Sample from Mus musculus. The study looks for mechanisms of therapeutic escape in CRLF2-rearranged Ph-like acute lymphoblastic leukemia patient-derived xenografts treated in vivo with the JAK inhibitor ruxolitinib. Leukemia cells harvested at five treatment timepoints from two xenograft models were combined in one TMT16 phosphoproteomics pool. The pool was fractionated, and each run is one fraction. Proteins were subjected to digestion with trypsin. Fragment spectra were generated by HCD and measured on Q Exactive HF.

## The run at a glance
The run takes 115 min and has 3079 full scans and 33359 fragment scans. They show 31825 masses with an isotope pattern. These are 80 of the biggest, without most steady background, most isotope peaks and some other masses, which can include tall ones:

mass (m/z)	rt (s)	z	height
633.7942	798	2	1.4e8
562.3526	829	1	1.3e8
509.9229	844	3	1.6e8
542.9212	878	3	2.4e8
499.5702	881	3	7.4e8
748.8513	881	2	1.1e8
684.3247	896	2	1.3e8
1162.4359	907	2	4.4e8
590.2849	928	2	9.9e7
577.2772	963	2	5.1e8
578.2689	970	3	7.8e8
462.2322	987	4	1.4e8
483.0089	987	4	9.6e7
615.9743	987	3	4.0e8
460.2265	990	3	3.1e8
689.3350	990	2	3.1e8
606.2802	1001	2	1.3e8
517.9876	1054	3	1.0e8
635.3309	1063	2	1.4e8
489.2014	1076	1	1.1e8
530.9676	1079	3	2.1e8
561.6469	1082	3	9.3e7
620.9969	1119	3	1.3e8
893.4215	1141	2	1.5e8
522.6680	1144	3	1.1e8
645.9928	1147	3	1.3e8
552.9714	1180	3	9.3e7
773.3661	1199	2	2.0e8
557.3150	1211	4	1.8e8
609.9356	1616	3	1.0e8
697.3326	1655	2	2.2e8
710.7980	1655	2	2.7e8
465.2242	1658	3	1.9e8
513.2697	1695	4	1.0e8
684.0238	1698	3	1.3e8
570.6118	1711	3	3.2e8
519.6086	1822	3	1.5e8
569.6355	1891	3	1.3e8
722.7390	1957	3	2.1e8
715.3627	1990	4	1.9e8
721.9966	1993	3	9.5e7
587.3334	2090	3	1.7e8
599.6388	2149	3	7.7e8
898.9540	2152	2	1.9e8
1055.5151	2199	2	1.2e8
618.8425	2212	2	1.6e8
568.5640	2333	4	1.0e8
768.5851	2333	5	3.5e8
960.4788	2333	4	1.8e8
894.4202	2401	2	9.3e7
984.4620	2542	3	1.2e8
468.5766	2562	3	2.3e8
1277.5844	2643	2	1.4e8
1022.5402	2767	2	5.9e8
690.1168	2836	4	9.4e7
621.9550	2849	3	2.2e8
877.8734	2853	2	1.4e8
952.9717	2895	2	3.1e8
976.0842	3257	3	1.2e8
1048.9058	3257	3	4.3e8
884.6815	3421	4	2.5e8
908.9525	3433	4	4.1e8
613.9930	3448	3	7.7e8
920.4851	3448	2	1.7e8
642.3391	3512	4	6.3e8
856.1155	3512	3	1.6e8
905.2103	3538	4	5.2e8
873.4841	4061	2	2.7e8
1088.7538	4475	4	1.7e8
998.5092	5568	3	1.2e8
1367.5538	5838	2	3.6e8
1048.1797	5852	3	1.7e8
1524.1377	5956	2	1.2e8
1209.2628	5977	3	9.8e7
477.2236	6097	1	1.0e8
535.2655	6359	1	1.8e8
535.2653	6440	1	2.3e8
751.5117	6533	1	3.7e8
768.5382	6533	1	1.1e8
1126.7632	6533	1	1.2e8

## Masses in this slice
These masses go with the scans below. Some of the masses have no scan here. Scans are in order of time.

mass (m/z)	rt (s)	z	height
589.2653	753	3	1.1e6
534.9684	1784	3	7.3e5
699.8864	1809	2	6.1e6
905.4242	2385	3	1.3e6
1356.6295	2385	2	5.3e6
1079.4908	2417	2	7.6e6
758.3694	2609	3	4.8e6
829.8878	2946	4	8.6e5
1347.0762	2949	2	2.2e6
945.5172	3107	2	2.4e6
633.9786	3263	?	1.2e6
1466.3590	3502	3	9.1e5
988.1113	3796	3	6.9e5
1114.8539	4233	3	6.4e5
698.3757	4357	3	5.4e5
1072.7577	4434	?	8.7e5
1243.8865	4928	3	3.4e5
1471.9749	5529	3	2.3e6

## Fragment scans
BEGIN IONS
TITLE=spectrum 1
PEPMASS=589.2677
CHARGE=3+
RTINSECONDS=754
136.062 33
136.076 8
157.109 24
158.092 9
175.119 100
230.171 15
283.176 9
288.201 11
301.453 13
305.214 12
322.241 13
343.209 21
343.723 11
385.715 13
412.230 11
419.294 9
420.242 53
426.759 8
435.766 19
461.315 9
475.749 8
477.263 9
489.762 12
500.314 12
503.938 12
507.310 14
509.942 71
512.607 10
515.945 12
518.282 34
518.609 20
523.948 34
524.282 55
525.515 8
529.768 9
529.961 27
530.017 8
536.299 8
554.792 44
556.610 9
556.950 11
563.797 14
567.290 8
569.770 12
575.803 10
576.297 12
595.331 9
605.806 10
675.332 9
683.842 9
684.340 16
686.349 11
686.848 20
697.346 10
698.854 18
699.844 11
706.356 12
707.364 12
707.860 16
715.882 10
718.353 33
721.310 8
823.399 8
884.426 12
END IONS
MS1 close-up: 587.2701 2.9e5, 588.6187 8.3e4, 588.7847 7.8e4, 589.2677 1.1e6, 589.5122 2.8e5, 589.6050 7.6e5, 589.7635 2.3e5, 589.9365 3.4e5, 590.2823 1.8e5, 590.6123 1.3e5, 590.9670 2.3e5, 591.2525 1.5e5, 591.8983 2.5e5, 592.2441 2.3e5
Likeliest peptide: [+304.2071]-DGHRY[+79.9663]SRS[+79.9663]PAR
Estimated probability: 60%
Alternatives: [+304.2071]-DGHRYS[+79.9663]RS[+79.9663]PAR 35%
Too few site-determining ions to place the modification firmly.
Fragments explained for the first candidate: 175.119 (y_1+); 420.242 (b_1+); 157.109 (y_1-H2O+); 343.209 (y_3+); 385.715 (b_4++); 305.214 (intact tag); 412.230 (y_4-H3PO4+); 556.950 (p-H3PO4+++ isotope); 477.263 (b_2+); 556.610 (p-H3PO4+++); 158.092 (y_1-NH3+); 136.076 (imm Y)

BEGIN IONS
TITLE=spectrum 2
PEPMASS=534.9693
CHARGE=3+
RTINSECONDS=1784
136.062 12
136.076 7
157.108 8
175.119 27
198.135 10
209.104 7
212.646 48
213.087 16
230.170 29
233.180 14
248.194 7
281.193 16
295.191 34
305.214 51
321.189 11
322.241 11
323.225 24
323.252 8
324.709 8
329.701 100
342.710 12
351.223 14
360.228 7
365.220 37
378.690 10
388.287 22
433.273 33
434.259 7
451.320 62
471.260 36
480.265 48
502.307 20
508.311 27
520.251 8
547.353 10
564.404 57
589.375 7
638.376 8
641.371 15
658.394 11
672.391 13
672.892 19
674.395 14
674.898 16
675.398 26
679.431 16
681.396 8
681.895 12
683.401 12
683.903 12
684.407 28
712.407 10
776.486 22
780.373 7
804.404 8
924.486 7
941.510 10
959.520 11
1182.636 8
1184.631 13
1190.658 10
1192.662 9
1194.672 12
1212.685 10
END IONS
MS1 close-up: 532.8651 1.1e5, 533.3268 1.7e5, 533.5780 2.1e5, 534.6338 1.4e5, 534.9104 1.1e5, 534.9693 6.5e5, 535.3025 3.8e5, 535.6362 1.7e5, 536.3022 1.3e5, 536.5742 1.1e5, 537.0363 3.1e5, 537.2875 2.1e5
Likeliest peptide: [+304.2071]-QRS[+79.9663]APDLK[+304.2071]
Estimated probability: 99%
Peaks accounted for: 329.701 (b_3-H3PO4++); 451.320 (y_1+); 564.404 (y_2+); 305.214 (intact tag); 365.220 (b_4-H3PO4++); 471.260 (b_6-H3PO4++); 295.191 (b_2++); 433.273 (b_1+); 776.486 (y_4+); 502.307 (p-H3PO4+++); 679.431 (y_3+); 658.394 (b_3-H3PO4+); 941.510 (b_6-H3PO4+); 378.690 (b_3++); 520.251 (b_6++); 589.375 (b_2+)

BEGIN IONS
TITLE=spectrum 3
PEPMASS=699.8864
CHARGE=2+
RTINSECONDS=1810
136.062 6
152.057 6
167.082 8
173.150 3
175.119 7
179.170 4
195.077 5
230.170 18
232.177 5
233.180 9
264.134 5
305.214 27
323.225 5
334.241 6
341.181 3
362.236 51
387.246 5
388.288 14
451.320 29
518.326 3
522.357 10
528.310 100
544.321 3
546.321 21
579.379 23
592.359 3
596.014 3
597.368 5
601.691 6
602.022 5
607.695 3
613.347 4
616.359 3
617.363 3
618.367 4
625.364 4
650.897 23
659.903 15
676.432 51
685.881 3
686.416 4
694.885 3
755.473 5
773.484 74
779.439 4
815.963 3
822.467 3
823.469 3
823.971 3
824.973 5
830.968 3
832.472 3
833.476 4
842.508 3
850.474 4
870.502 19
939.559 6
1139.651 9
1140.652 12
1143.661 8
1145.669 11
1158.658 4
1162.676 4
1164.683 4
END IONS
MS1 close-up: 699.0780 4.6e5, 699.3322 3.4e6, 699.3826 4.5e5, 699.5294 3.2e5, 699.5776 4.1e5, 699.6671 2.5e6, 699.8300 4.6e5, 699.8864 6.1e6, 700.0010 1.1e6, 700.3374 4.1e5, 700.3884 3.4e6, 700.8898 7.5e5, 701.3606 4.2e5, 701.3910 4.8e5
Likeliest peptide: [+304.2071]-GPS[+79.9663]PPGAK[+304.2071]
Estimated probability: 99%
Peaks accounted for: 528.310 (b_3-H3PO4+); 773.484 (y_5+); 362.236 (b_1+); 676.432 (y_4+); 451.320 (y_1+); 305.214 (intact tag); 579.379 (y_3+); 650.897 (p-H3PO4++); 522.357 (y_2+); 334.241 (a_1+); 939.559 (y_7-H3PO4+); 387.246 (y_5++); 850.474 (b_7-H3PO4+); 625.364 (b_4-H3PO4+); 779.439 (b_6-H3PO4+); 842.508 (y_6-H3PO4+)

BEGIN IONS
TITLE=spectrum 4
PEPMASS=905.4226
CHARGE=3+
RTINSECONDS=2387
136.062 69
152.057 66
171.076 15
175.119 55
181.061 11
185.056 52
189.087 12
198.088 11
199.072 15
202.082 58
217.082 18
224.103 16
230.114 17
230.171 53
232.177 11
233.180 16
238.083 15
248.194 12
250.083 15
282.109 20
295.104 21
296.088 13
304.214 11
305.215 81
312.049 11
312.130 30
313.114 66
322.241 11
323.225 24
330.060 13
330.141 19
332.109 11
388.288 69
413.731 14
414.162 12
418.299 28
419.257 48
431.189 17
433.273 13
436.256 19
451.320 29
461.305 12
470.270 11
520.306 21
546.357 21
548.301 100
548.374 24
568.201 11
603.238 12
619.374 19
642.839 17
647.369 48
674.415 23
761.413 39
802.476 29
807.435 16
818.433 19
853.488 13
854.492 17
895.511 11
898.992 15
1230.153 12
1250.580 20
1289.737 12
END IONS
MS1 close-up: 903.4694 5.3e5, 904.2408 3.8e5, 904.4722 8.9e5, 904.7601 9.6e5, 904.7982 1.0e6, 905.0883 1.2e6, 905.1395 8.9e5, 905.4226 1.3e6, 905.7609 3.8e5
Likeliest peptide: [+304.2071]-NEVNGTSEDIK[+304.2071]SEGDTQS[+79.9663]N via the M+2 peak
Estimated probability: 95%
Peaks accounted for: 548.301 (b_2+); 305.215 (intact tag); 202.082 (y_2-H3PO4+); 419.257 (b_1+); 647.369 (b_3+); 761.413 (b_4+); 520.306 (a_2+); 1250.580 (b_9+); 619.374 (a_3+); 330.141 (y_3-H3PO4+); 818.433 (b_5+); 431.189 (y_4-H3PO4+); 603.238 (y_6-H3PO4+); 332.109 (int(SED))

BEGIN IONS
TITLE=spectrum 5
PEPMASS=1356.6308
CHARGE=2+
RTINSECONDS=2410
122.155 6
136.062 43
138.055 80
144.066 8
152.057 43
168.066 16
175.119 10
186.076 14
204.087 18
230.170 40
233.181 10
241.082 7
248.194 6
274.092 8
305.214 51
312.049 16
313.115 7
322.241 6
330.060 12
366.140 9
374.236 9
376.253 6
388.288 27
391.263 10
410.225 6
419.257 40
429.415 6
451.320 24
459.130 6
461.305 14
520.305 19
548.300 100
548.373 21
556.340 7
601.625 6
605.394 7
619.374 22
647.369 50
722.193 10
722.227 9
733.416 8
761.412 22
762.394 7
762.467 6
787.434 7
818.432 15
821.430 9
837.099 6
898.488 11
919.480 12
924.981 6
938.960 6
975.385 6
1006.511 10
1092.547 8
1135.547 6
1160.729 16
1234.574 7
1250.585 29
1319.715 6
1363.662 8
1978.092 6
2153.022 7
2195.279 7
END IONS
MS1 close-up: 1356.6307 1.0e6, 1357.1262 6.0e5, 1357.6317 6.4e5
Likeliest peptide: [+304.2071]-NEVNGTSEDIK[+304.2071]SEGDTQS[+79.9663]N
Estimated probability: 70%
Alternatives: [+304.2071]-NEVNGTSEDIK[+304.2071]SEGDT[+79.9663]QSN 25%
Too few site-determining ions to place the modification firmly.
Fragments explained for the first candidate: 548.300 (b_2+); 305.214 (intact tag); 647.369 (b_3+); 419.257 (b_1+); 1250.585 (b_9+); 619.374 (a_3+); 761.412 (b_4+); 520.305 (a_2+); 818.432 (b_5+); 919.480 (b_6+); 898.488 (b_11++); 391.263 (a_1+); 1006.511 (b_7+); 1092.547 (b_15++); 1363.662 (b_10+); 733.416 (a_4+); 1135.547 (b_8+); 762.467 (int(IK[+304.2071]SE))

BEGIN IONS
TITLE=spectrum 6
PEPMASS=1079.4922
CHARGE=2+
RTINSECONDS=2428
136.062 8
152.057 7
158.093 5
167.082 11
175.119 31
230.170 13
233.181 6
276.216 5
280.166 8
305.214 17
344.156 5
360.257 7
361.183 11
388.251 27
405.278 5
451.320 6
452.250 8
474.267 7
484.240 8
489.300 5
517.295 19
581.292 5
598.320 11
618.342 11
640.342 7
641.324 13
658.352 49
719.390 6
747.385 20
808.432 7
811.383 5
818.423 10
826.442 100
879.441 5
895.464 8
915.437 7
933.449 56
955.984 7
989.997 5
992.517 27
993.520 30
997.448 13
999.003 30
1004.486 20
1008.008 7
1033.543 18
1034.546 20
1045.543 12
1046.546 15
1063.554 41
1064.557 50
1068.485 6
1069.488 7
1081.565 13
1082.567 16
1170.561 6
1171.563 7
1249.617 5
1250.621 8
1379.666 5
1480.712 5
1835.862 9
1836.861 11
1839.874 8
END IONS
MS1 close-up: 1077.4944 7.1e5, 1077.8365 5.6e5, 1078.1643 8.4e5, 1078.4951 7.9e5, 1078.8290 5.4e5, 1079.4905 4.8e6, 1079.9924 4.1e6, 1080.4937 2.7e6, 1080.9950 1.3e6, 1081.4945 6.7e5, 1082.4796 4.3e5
Likeliest peptide: [+304.2071]-MEAEVDSPS[+79.9663]PAPSLGER via the M+2 peak
Estimated probability: 60%
Peaks accounted for: 826.442 (y_8+); 658.352 (y_6+); 175.119 (y_1+); 993.520 (y_10-H3PO4+ isotope); 992.517 (y_10-H3PO4+); 305.214 (intact tag); 641.324 (y_6-NH3+); 361.183 (y_3+); 895.464 (y_9-H3PO4+); 484.240 (int(PSLGE)); 474.267 (y_4+); 640.342 (y_6-H2O+); 808.432 (y_8-H2O+); 1069.488 (p-H2O++); 344.156 (y_3-NH3+); 158.093 (y_1-NH3+)

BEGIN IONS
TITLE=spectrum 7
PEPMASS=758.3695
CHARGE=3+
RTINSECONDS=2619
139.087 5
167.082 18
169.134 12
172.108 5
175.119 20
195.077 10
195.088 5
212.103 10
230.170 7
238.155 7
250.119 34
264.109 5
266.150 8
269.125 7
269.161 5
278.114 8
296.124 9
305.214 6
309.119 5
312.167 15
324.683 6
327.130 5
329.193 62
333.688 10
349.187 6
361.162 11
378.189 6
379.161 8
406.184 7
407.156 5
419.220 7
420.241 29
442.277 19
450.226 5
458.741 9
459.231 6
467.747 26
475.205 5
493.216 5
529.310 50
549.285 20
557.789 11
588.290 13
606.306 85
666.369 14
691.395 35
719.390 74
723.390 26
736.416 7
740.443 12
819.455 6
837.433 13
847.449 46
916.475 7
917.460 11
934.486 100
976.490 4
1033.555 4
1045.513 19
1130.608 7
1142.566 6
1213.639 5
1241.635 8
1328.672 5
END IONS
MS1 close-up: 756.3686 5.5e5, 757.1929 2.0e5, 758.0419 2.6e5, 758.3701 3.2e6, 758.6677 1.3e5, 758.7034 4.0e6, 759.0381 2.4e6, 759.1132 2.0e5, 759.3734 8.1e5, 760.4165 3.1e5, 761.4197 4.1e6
Likeliest peptide: [+304.2071]-DEGIQES[+79.9663]PVPNGHSLPGR
Estimated probability: 99%
Peaks accounted for: 934.486 (y_9+); 606.306 (b_3+); 719.390 (b_4+); 329.193 (y_3+); 529.310 (y_5+); 847.449 (b_5+); 691.395 (a_4+); 420.241 (b_1+); 467.747 (y_9++); 723.390 (y_7+); 549.285 (b_2+); 175.119 (y_1+); 442.277 (y_4+); 1045.513 (b_7-H3PO4+); 312.167 (y_3-NH3+); 666.369 (y_6+); 588.290 (b_3-H2O+); 837.433 (y_8+); 917.460 (y_9-NH3+); 333.688 (y_6++); 212.103 (int(PN)); 458.741 (y_9-H2O++); 1241.635 (b_9-H3PO4+); 1130.608 (y_11+); 419.220 (y_8++); 406.184 (int(PNGH)); 916.475 (y_9-H2O+); 269.125 (int(PNG)); 1142.566 (b_8-H3PO4+); 819.455 (a_5+); 459.231 (y_9-NH3++); 305.214 (intact tag); 324.683 (y_6-H2O++); 195.088 (int(GH)); 1328.672 (y_13-H3PO4+); 493.216 (int(PNGHS)); 1033.555 (y_10+); 976.490 (b_6+)

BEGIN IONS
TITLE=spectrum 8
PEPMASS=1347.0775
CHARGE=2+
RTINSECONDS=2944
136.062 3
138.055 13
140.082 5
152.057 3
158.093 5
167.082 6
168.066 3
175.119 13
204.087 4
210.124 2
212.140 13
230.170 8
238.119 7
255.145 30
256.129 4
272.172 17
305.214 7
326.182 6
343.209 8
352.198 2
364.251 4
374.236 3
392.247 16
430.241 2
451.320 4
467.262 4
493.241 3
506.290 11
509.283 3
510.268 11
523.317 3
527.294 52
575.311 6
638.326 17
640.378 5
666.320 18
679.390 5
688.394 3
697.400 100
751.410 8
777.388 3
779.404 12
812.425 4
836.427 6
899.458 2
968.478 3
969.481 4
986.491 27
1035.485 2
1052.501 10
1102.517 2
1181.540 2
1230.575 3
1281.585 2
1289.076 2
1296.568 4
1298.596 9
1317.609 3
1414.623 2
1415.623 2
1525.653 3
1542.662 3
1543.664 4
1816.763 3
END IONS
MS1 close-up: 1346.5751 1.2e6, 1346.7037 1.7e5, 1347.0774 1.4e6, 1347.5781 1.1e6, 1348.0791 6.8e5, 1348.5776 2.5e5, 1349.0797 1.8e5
Likeliest peptide: [+304.2071]-SNC[+58.0055]LGTDEDS[+79.9663]QDSSDGIPSAPR
Estimated probability: 80%
Alternatives: [+304.2071]-SNC[+58.0055]LGT[+79.9663]DEDSQDSSDGIPSAPR 10%
Too few site-determining ions to place the modification firmly.
Fragments explained for the first candidate: 697.400 (y_7+); 527.294 (y_5+); 255.145 (y_2-NH3+); 986.491 (y_10+); 272.172 (y_2+); 392.247 (b_1+); 175.119 (y_1+); 510.268 (y_5-NH3+); 506.290 (b_2+); 1298.596 (y_13-H3PO4+); 343.209 (y_3+); 238.119 (int(PSA-H2O)); 305.214 (intact tag); 326.182 (y_3-NH3+); 640.378 (y_6+); 679.390 (y_7-H2O+); 158.093 (y_1-NH3+); 1543.664 (y_15-H3PO4+ isotope); 364.251 (a_1+); 256.129 (int(PSA)); 812.425 (y_8+); 968.478 (y_10-H2O+); 1542.662 (y_15-H3PO4+); 509.283 (y_5-H2O+); 430.241 (y_4+); 899.458 (y_9+)

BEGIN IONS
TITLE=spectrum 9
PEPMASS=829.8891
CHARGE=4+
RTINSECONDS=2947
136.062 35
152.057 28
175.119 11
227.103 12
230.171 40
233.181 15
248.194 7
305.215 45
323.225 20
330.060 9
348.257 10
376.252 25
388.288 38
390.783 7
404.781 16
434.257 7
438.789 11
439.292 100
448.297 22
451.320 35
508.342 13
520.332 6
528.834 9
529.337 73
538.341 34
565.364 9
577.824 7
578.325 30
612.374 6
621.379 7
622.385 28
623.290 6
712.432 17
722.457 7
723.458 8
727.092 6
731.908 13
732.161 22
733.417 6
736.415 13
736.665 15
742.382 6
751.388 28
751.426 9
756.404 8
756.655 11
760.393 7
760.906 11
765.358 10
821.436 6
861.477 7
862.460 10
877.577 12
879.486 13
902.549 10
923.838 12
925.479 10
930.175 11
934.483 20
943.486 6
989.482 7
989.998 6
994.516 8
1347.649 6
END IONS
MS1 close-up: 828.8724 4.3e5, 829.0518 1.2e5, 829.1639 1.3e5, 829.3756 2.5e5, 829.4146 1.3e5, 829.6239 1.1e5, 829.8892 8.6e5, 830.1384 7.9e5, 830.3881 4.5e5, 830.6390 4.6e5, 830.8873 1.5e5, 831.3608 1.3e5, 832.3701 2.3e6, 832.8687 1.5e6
Likeliest peptide: [+304.2071]-AK[+304.2071]S[+79.9663]PT[+79.9663]PSLS[+79.9663]PARNS[+79.9663]DQEGGGK[+304.2071]
Estimated probability: 45%
Alternatives: [+304.2071]-AK[+304.2071]S[+79.9663]PT[+79.9663]PS[+79.9663]LS[+79.9663]PARNSDQEGGGK[+304.2071] 35%; [+304.2071]-AK[+304.2071]S[+79.9663]PTPS[+79.9663]LS[+79.9663]PARNS[+79.9663]DQEGGGK[+304.2071] 10%; [+304.2071]-AK[+304.2071]S[+79.9663]PT[+79.9663]PS[+79.9663]LSPARNS[+79.9663]DQEGGGK[+304.2071] 5%
Too few site-determining ions to place the modification firmly.
Fragments explained for the first candidate: 439.292 (b_3-H3PO4++); 305.215 (intact tag); 451.320 (y_1+); 578.325 (b_5-H3PO4++); 751.388 (y_12-H3PO4++); 622.385 (y_4+); 376.252 (b_1+); 404.781 (b_2++); 508.342 (y_2+); 879.486 (y_6+); 877.577 (b_3-H3PO4+); 862.460 (y_6-NH3+); 348.257 (a_1+); 751.426 (y_5+); 565.364 (y_3+); 994.516 (y_7+); 861.477 (y_6-H2O+); 733.417 (y_5-H2O+)

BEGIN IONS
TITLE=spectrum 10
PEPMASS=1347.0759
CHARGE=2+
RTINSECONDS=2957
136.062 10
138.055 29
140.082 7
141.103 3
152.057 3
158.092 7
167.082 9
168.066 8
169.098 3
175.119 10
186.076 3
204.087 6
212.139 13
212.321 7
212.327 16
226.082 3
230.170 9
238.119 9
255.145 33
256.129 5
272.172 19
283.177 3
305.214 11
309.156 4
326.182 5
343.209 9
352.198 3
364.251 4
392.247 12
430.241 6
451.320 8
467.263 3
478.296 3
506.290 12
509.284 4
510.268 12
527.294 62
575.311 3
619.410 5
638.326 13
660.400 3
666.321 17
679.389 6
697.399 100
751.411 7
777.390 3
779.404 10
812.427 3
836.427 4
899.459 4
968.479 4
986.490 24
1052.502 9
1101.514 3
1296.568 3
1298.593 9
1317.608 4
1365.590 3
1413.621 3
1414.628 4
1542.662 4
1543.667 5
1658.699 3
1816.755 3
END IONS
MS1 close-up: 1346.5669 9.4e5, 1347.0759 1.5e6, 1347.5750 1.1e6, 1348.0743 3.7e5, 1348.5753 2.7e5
Likeliest peptide: [+304.2071]-SNC[+58.0055]LGTDEDS[+79.9663]QDSSDGIPSAPR
Estimated probability: 90%
Peaks accounted for: 697.399 (y_7+); 527.294 (y_5+); 255.145 (y_2-NH3+); 986.490 (y_10+); 272.172 (y_2+); 392.247 (b_1+); 510.268 (y_5-NH3+); 506.290 (b_2+); 305.214 (intact tag); 175.119 (y_1+); 343.209 (y_3+); 238.119 (int(PSA-H2O)); 1298.593 (y_13-H3PO4+); 158.092 (y_1-NH3+); 679.389 (y_7-H2O+); 430.241 (y_4+); 256.129 (int(PSA)); 1543.667 (y_15-H3PO4+ isotope); 326.182 (y_3-NH3+); 968.479 (y_10-H2O+); 1542.662 (y_15-H3PO4+); 364.251 (a_1+); 509.284 (y_5-H2O+); 1414.628 (y_14-H3PO4+ isotope); 899.459 (y_9+); 1413.621 (y_14-H3PO4+); 169.098 (int(AP)); 812.427 (y_8+); 478.296 (a_2+); 1101.514 (y_11+); 141.103 (int(AP-CO))

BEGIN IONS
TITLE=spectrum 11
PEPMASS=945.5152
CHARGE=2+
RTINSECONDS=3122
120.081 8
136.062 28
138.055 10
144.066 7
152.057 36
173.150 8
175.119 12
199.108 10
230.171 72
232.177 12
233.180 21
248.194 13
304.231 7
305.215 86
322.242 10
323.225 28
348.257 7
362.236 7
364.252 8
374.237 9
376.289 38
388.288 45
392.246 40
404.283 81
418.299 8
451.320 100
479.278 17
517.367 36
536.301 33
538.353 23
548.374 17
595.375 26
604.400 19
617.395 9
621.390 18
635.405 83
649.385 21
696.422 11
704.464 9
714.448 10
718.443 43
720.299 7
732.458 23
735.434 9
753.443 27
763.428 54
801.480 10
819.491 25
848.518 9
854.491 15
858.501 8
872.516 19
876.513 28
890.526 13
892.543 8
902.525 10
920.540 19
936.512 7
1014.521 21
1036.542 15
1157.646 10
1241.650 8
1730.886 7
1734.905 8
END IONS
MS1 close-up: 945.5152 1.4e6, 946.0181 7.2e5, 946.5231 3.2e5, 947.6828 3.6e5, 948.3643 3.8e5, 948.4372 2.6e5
Likeliest peptide: [+304.2071]-VLSQSTPGT[+79.9663]PSK[+304.2071]
Estimated probability: 85%
Alternatives: [+304.2071]-VLSQST[+79.9663]PGTPSK[+304.2071] 15%
Too few site-determining ions to place the modification firmly.
Fragments explained for the first candidate: 451.320 (y_1+); 305.215 (intact tag); 635.405 (y_3+); 404.283 (b_1+); 718.443 (y_4-H3PO4+); 376.289 (a_1+); 517.367 (b_2+); 819.491 (b_5+); 732.458 (b_4+); 538.353 (y_2+); 604.400 (b_3+); 920.540 (b_6+); 872.516 (y_6-H3PO4+); 902.525 (b_6-H2O+); 1157.646 (b_9-H3PO4+); 801.480 (b_5-H2O+); 714.448 (b_4-H2O+); 704.464 (a_4+); 617.395 (y_3-H2O+); 892.543 (a_6+); 936.512 (p-H2O++)

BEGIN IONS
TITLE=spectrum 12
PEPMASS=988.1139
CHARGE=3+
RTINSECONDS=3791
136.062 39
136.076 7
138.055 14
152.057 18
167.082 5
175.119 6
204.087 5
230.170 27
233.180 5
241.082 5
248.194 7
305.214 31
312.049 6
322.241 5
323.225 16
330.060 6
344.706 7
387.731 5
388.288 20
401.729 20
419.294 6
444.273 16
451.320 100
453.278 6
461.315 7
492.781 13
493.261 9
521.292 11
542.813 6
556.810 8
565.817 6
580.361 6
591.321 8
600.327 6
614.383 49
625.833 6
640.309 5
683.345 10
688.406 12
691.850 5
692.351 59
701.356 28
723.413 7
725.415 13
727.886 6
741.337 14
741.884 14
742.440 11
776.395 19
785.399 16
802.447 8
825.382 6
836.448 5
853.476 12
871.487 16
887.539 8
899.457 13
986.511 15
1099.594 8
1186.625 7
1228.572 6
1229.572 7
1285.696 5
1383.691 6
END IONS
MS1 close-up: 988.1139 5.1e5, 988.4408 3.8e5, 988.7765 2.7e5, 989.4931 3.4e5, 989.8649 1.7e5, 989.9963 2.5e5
Likeliest peptide: [+304.2071]-RTGS[+79.9663]NISGAS[+79.9663]S[+79.9663]DVSLDEQYK[+304.2071]
Estimated probability: 55%
Alternatives: [+304.2071]-RT[+79.9663]GSNISGAS[+79.9663]S[+79.9663]DVSLDEQYK[+304.2071] 20%; [+304.2071]-RTGS[+79.9663]NIS[+79.9663]GASS[+79.9663]DVSLDEQYK[+304.2071] 5%; [+304.2071]-RTGS[+79.9663]NIS[+79.9663]GAS[+79.9663]SDVSLDEQYK[+304.2071] 5%
Too few site-determining ions to place the modification firmly.
Fragments explained for the first candidate: 451.320 (y_1+); 692.351 (y_9-NH3++); 614.383 (y_2+); 305.214 (intact tag); 401.729 (b_5-H3PO4++); 871.487 (y_4+); 986.511 (y_5+); 725.415 (y_3-NH3+); 853.476 (y_4-H2O+); 688.406 (b_4-H3PO4+); 742.440 (y_3+); 802.447 (b_5-H3PO4+); 1099.594 (y_6+); 136.076 (imm Y); 344.706 (b_4-H3PO4++); 1186.625 (y_7+); 461.315 (b_1+); 1383.691 (y_9-NH3+); 565.817 (b_9-H3PO4++); 1285.696 (y_8+)

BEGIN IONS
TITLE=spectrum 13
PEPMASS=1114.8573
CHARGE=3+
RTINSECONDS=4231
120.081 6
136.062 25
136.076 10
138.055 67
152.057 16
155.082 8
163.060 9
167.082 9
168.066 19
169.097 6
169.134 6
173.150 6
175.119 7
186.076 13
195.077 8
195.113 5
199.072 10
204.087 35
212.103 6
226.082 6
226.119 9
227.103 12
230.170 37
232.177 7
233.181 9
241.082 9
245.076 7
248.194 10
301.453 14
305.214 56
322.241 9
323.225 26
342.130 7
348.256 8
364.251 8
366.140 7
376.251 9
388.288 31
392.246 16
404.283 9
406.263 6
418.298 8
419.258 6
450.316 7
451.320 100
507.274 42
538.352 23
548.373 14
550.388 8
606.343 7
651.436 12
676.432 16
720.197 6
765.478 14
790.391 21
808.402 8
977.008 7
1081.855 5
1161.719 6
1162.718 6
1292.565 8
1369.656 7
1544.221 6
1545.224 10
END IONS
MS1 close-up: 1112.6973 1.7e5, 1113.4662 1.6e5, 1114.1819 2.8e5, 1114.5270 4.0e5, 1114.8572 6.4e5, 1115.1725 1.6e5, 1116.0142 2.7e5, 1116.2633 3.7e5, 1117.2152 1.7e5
Likeliest peptide: [+304.2071]-SDVS[+79.9663]DQEEDEESERC[+58.0055]PVSINLSK[+304.2071] via the M+1 peak
Estimated probability: 70%
Alternatives: [+304.2071]-SDVSDQEEDEES[+79.9663]ERC[+58.0055]PVSINLSK[+304.2071] via the M+1 peak 15%
Too few site-determining ions to place the modification firmly.
Fragments explained for the first candidate: 451.320 (y_1+); 305.214 (intact tag); 507.274 (b_2+); 538.352 (y_2+); 790.391 (b_5-H3PO4+); 392.246 (b_1+); 765.478 (y_4+); 651.436 (y_3+); 364.251 (a_1+); 977.008 (y_14++); 606.343 (b_3+); 1162.718 (y_8+ isotope); 1161.719 (y_8+); 1081.855 (p-H3PO4+++)

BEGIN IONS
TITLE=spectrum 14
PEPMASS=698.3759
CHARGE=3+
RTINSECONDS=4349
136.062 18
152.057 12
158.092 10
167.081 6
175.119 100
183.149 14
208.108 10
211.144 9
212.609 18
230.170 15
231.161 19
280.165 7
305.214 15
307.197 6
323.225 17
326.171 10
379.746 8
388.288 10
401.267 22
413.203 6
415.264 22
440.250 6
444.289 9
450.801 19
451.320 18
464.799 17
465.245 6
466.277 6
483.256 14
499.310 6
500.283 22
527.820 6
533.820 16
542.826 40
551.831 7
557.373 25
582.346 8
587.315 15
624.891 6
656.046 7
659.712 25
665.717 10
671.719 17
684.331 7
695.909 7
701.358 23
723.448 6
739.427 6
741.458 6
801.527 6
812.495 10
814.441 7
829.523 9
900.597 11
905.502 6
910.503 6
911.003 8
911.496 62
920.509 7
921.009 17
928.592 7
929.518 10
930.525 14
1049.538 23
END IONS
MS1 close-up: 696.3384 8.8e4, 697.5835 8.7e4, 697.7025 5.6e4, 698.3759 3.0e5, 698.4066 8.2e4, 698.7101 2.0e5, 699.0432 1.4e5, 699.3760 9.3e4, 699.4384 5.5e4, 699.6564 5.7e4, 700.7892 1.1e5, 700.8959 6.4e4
Likeliest peptide: [+304.2071]-RIPSAVS[+79.9663]SPLNSPLDR
Estimated probability: 50%
Alternatives: [+304.2071]-RIPSAVSS[+79.9663]PLNSPLDR 45%
Too few site-determining ions to place the modification firmly.
Fragments explained for the first candidate: 175.119 (y_1+); 911.496 (y_8+); 542.826 (b_8-H3PO4++); 557.373 (b_2-NH3+); 701.358 (y_6+); 415.264 (b_5++); 500.283 (y_4+); 231.161 (b_1++); 464.799 (b_6++); 587.315 (y_5+); 305.214 (intact tag); 183.149 (int(IP-CO)); 483.256 (y_4-NH3+); 900.597 (a_6+); 812.495 (b_5-NH3+); 326.171 (int(PLD)); 665.717 (p-H3PO4+++); 158.092 (y_1-NH3+); 211.144 (int(IP)); 829.523 (b_5+); 379.746 (b_4++); 684.331 (y_6-NH3+); 814.441 (y_7+); 928.592 (b_6+); 801.527 (a_5+); 413.203 (int(SPLD)); 499.310 (b_7-H3PO4++); 741.458 (b_4-NH3+)

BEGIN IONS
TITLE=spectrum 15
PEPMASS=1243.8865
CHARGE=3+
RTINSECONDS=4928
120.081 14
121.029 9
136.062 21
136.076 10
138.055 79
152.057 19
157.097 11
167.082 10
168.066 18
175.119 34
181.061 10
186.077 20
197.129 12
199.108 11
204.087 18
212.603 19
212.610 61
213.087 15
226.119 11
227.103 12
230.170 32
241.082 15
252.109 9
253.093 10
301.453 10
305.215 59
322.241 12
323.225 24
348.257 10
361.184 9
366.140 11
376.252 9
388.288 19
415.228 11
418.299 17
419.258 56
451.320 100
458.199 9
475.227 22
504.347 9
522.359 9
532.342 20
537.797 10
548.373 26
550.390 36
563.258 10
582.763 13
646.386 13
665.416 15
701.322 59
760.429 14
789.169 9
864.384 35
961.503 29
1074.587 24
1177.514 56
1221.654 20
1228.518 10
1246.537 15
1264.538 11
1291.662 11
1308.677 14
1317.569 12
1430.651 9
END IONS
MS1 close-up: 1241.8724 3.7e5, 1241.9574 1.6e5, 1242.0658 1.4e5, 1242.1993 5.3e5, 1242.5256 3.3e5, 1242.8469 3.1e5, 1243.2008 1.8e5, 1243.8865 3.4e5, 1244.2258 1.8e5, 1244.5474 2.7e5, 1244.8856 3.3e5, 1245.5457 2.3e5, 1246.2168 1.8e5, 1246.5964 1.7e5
Likeliest peptide: [+304.2071]-NLNNSNLFSPVNHDSEDLAS[+79.9663]PSEYPENGER
Estimated probability: 90%
Peaks accounted for: 305.215 (intact tag); 701.322 (y_6+); 1177.514 (y_10+); 419.258 (b_1+); 864.384 (y_7+); 175.119 (y_1+); 961.503 (b_6+); 1074.587 (b_7+); 475.227 (y_4+); 532.342 (b_2+); 1221.654 (b_8+); 1246.537 (y_11-H3PO4+); 760.429 (b_4+); 1308.677 (b_9+); 120.081 (imm F); 646.386 (b_3+); 1317.569 (y_12-H3PO4+); 1291.662 (b_9-NH3+); 136.076 (imm Y); 563.258 (int(PVNHD)); 458.199 (y_4-NH3+); 1430.651 (y_13-H3PO4+); 361.184 (y_3+); 504.347 (a_2+)

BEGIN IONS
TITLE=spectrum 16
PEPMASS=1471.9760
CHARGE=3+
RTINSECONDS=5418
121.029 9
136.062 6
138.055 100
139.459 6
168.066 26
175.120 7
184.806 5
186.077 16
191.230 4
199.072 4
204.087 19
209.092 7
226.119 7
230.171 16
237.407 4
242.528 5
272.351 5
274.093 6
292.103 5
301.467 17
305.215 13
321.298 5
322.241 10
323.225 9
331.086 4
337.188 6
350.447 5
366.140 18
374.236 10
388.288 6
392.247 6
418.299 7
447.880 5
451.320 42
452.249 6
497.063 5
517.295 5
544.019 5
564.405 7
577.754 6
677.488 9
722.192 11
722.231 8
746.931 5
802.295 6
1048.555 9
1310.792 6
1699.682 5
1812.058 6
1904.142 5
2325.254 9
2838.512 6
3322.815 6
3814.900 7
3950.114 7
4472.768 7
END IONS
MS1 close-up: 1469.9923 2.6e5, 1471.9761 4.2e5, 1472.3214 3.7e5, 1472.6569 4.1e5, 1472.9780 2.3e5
Likeliest peptide: no confident match

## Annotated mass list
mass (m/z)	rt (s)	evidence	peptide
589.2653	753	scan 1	[+304.2071]-DGHRY[+79.9663]SRS[+79.9663]PAR (site uncertain)
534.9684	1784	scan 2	[+304.2071]-QRS[+79.9663]APDLK[+304.2071]
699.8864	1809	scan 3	[+304.2071]-GPS[+79.9663]PPGAK[+304.2071]
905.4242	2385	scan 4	[+304.2071]-NEVNGTSEDIK[+304.2071]SEGDTQS[+79.9663]N via the M+2 peak
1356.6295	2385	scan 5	[+304.2071]-NEVNGTSEDIK[+304.2071]SEGDTQS[+79.9663]N (site uncertain)
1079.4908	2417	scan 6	[+304.2071]-MEAEVDSPS[+79.9663]PAPSLGER via the M+2 peak (uncertain)
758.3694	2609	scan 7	[+304.2071]-DEGIQES[+79.9663]PVPNGHSLPGR
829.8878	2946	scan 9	[+304.2071]-AK[+304.2071]S[+79.9663]PT[+79.9663]PSLS[+79.9663]PARNS[+79.9663]DQEGGGK[+304.2071] (site uncertain)
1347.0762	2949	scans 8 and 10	[+304.2071]-SNC[+58.0055]LGTDEDS[+79.9663]QDSSDGIPSAPR
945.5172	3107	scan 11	[+304.2071]-VLSQSTPGT[+79.9663]PSK[+304.2071] (site uncertain)
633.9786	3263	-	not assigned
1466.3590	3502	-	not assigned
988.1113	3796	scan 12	[+304.2071]-RTGS[+79.9663]NISGAS[+79.9663]S[+79.9663]DVSLDEQYK[+304.2071] (site uncertain)
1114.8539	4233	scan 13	[+304.2071]-SDVS[+79.9663]DQEEDEESERC[+58.0055]PVSINLSK[+304.2071] via the M+1 peak (site uncertain)
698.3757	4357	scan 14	[+304.2071]-RIPSAVS[+79.9663]SPLNSPLDR (site uncertain)
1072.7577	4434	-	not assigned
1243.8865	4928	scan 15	[+304.2071]-NLNNSNLFSPVNHDSEDLAS[+79.9663]PSEYPENGER
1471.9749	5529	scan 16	not assigned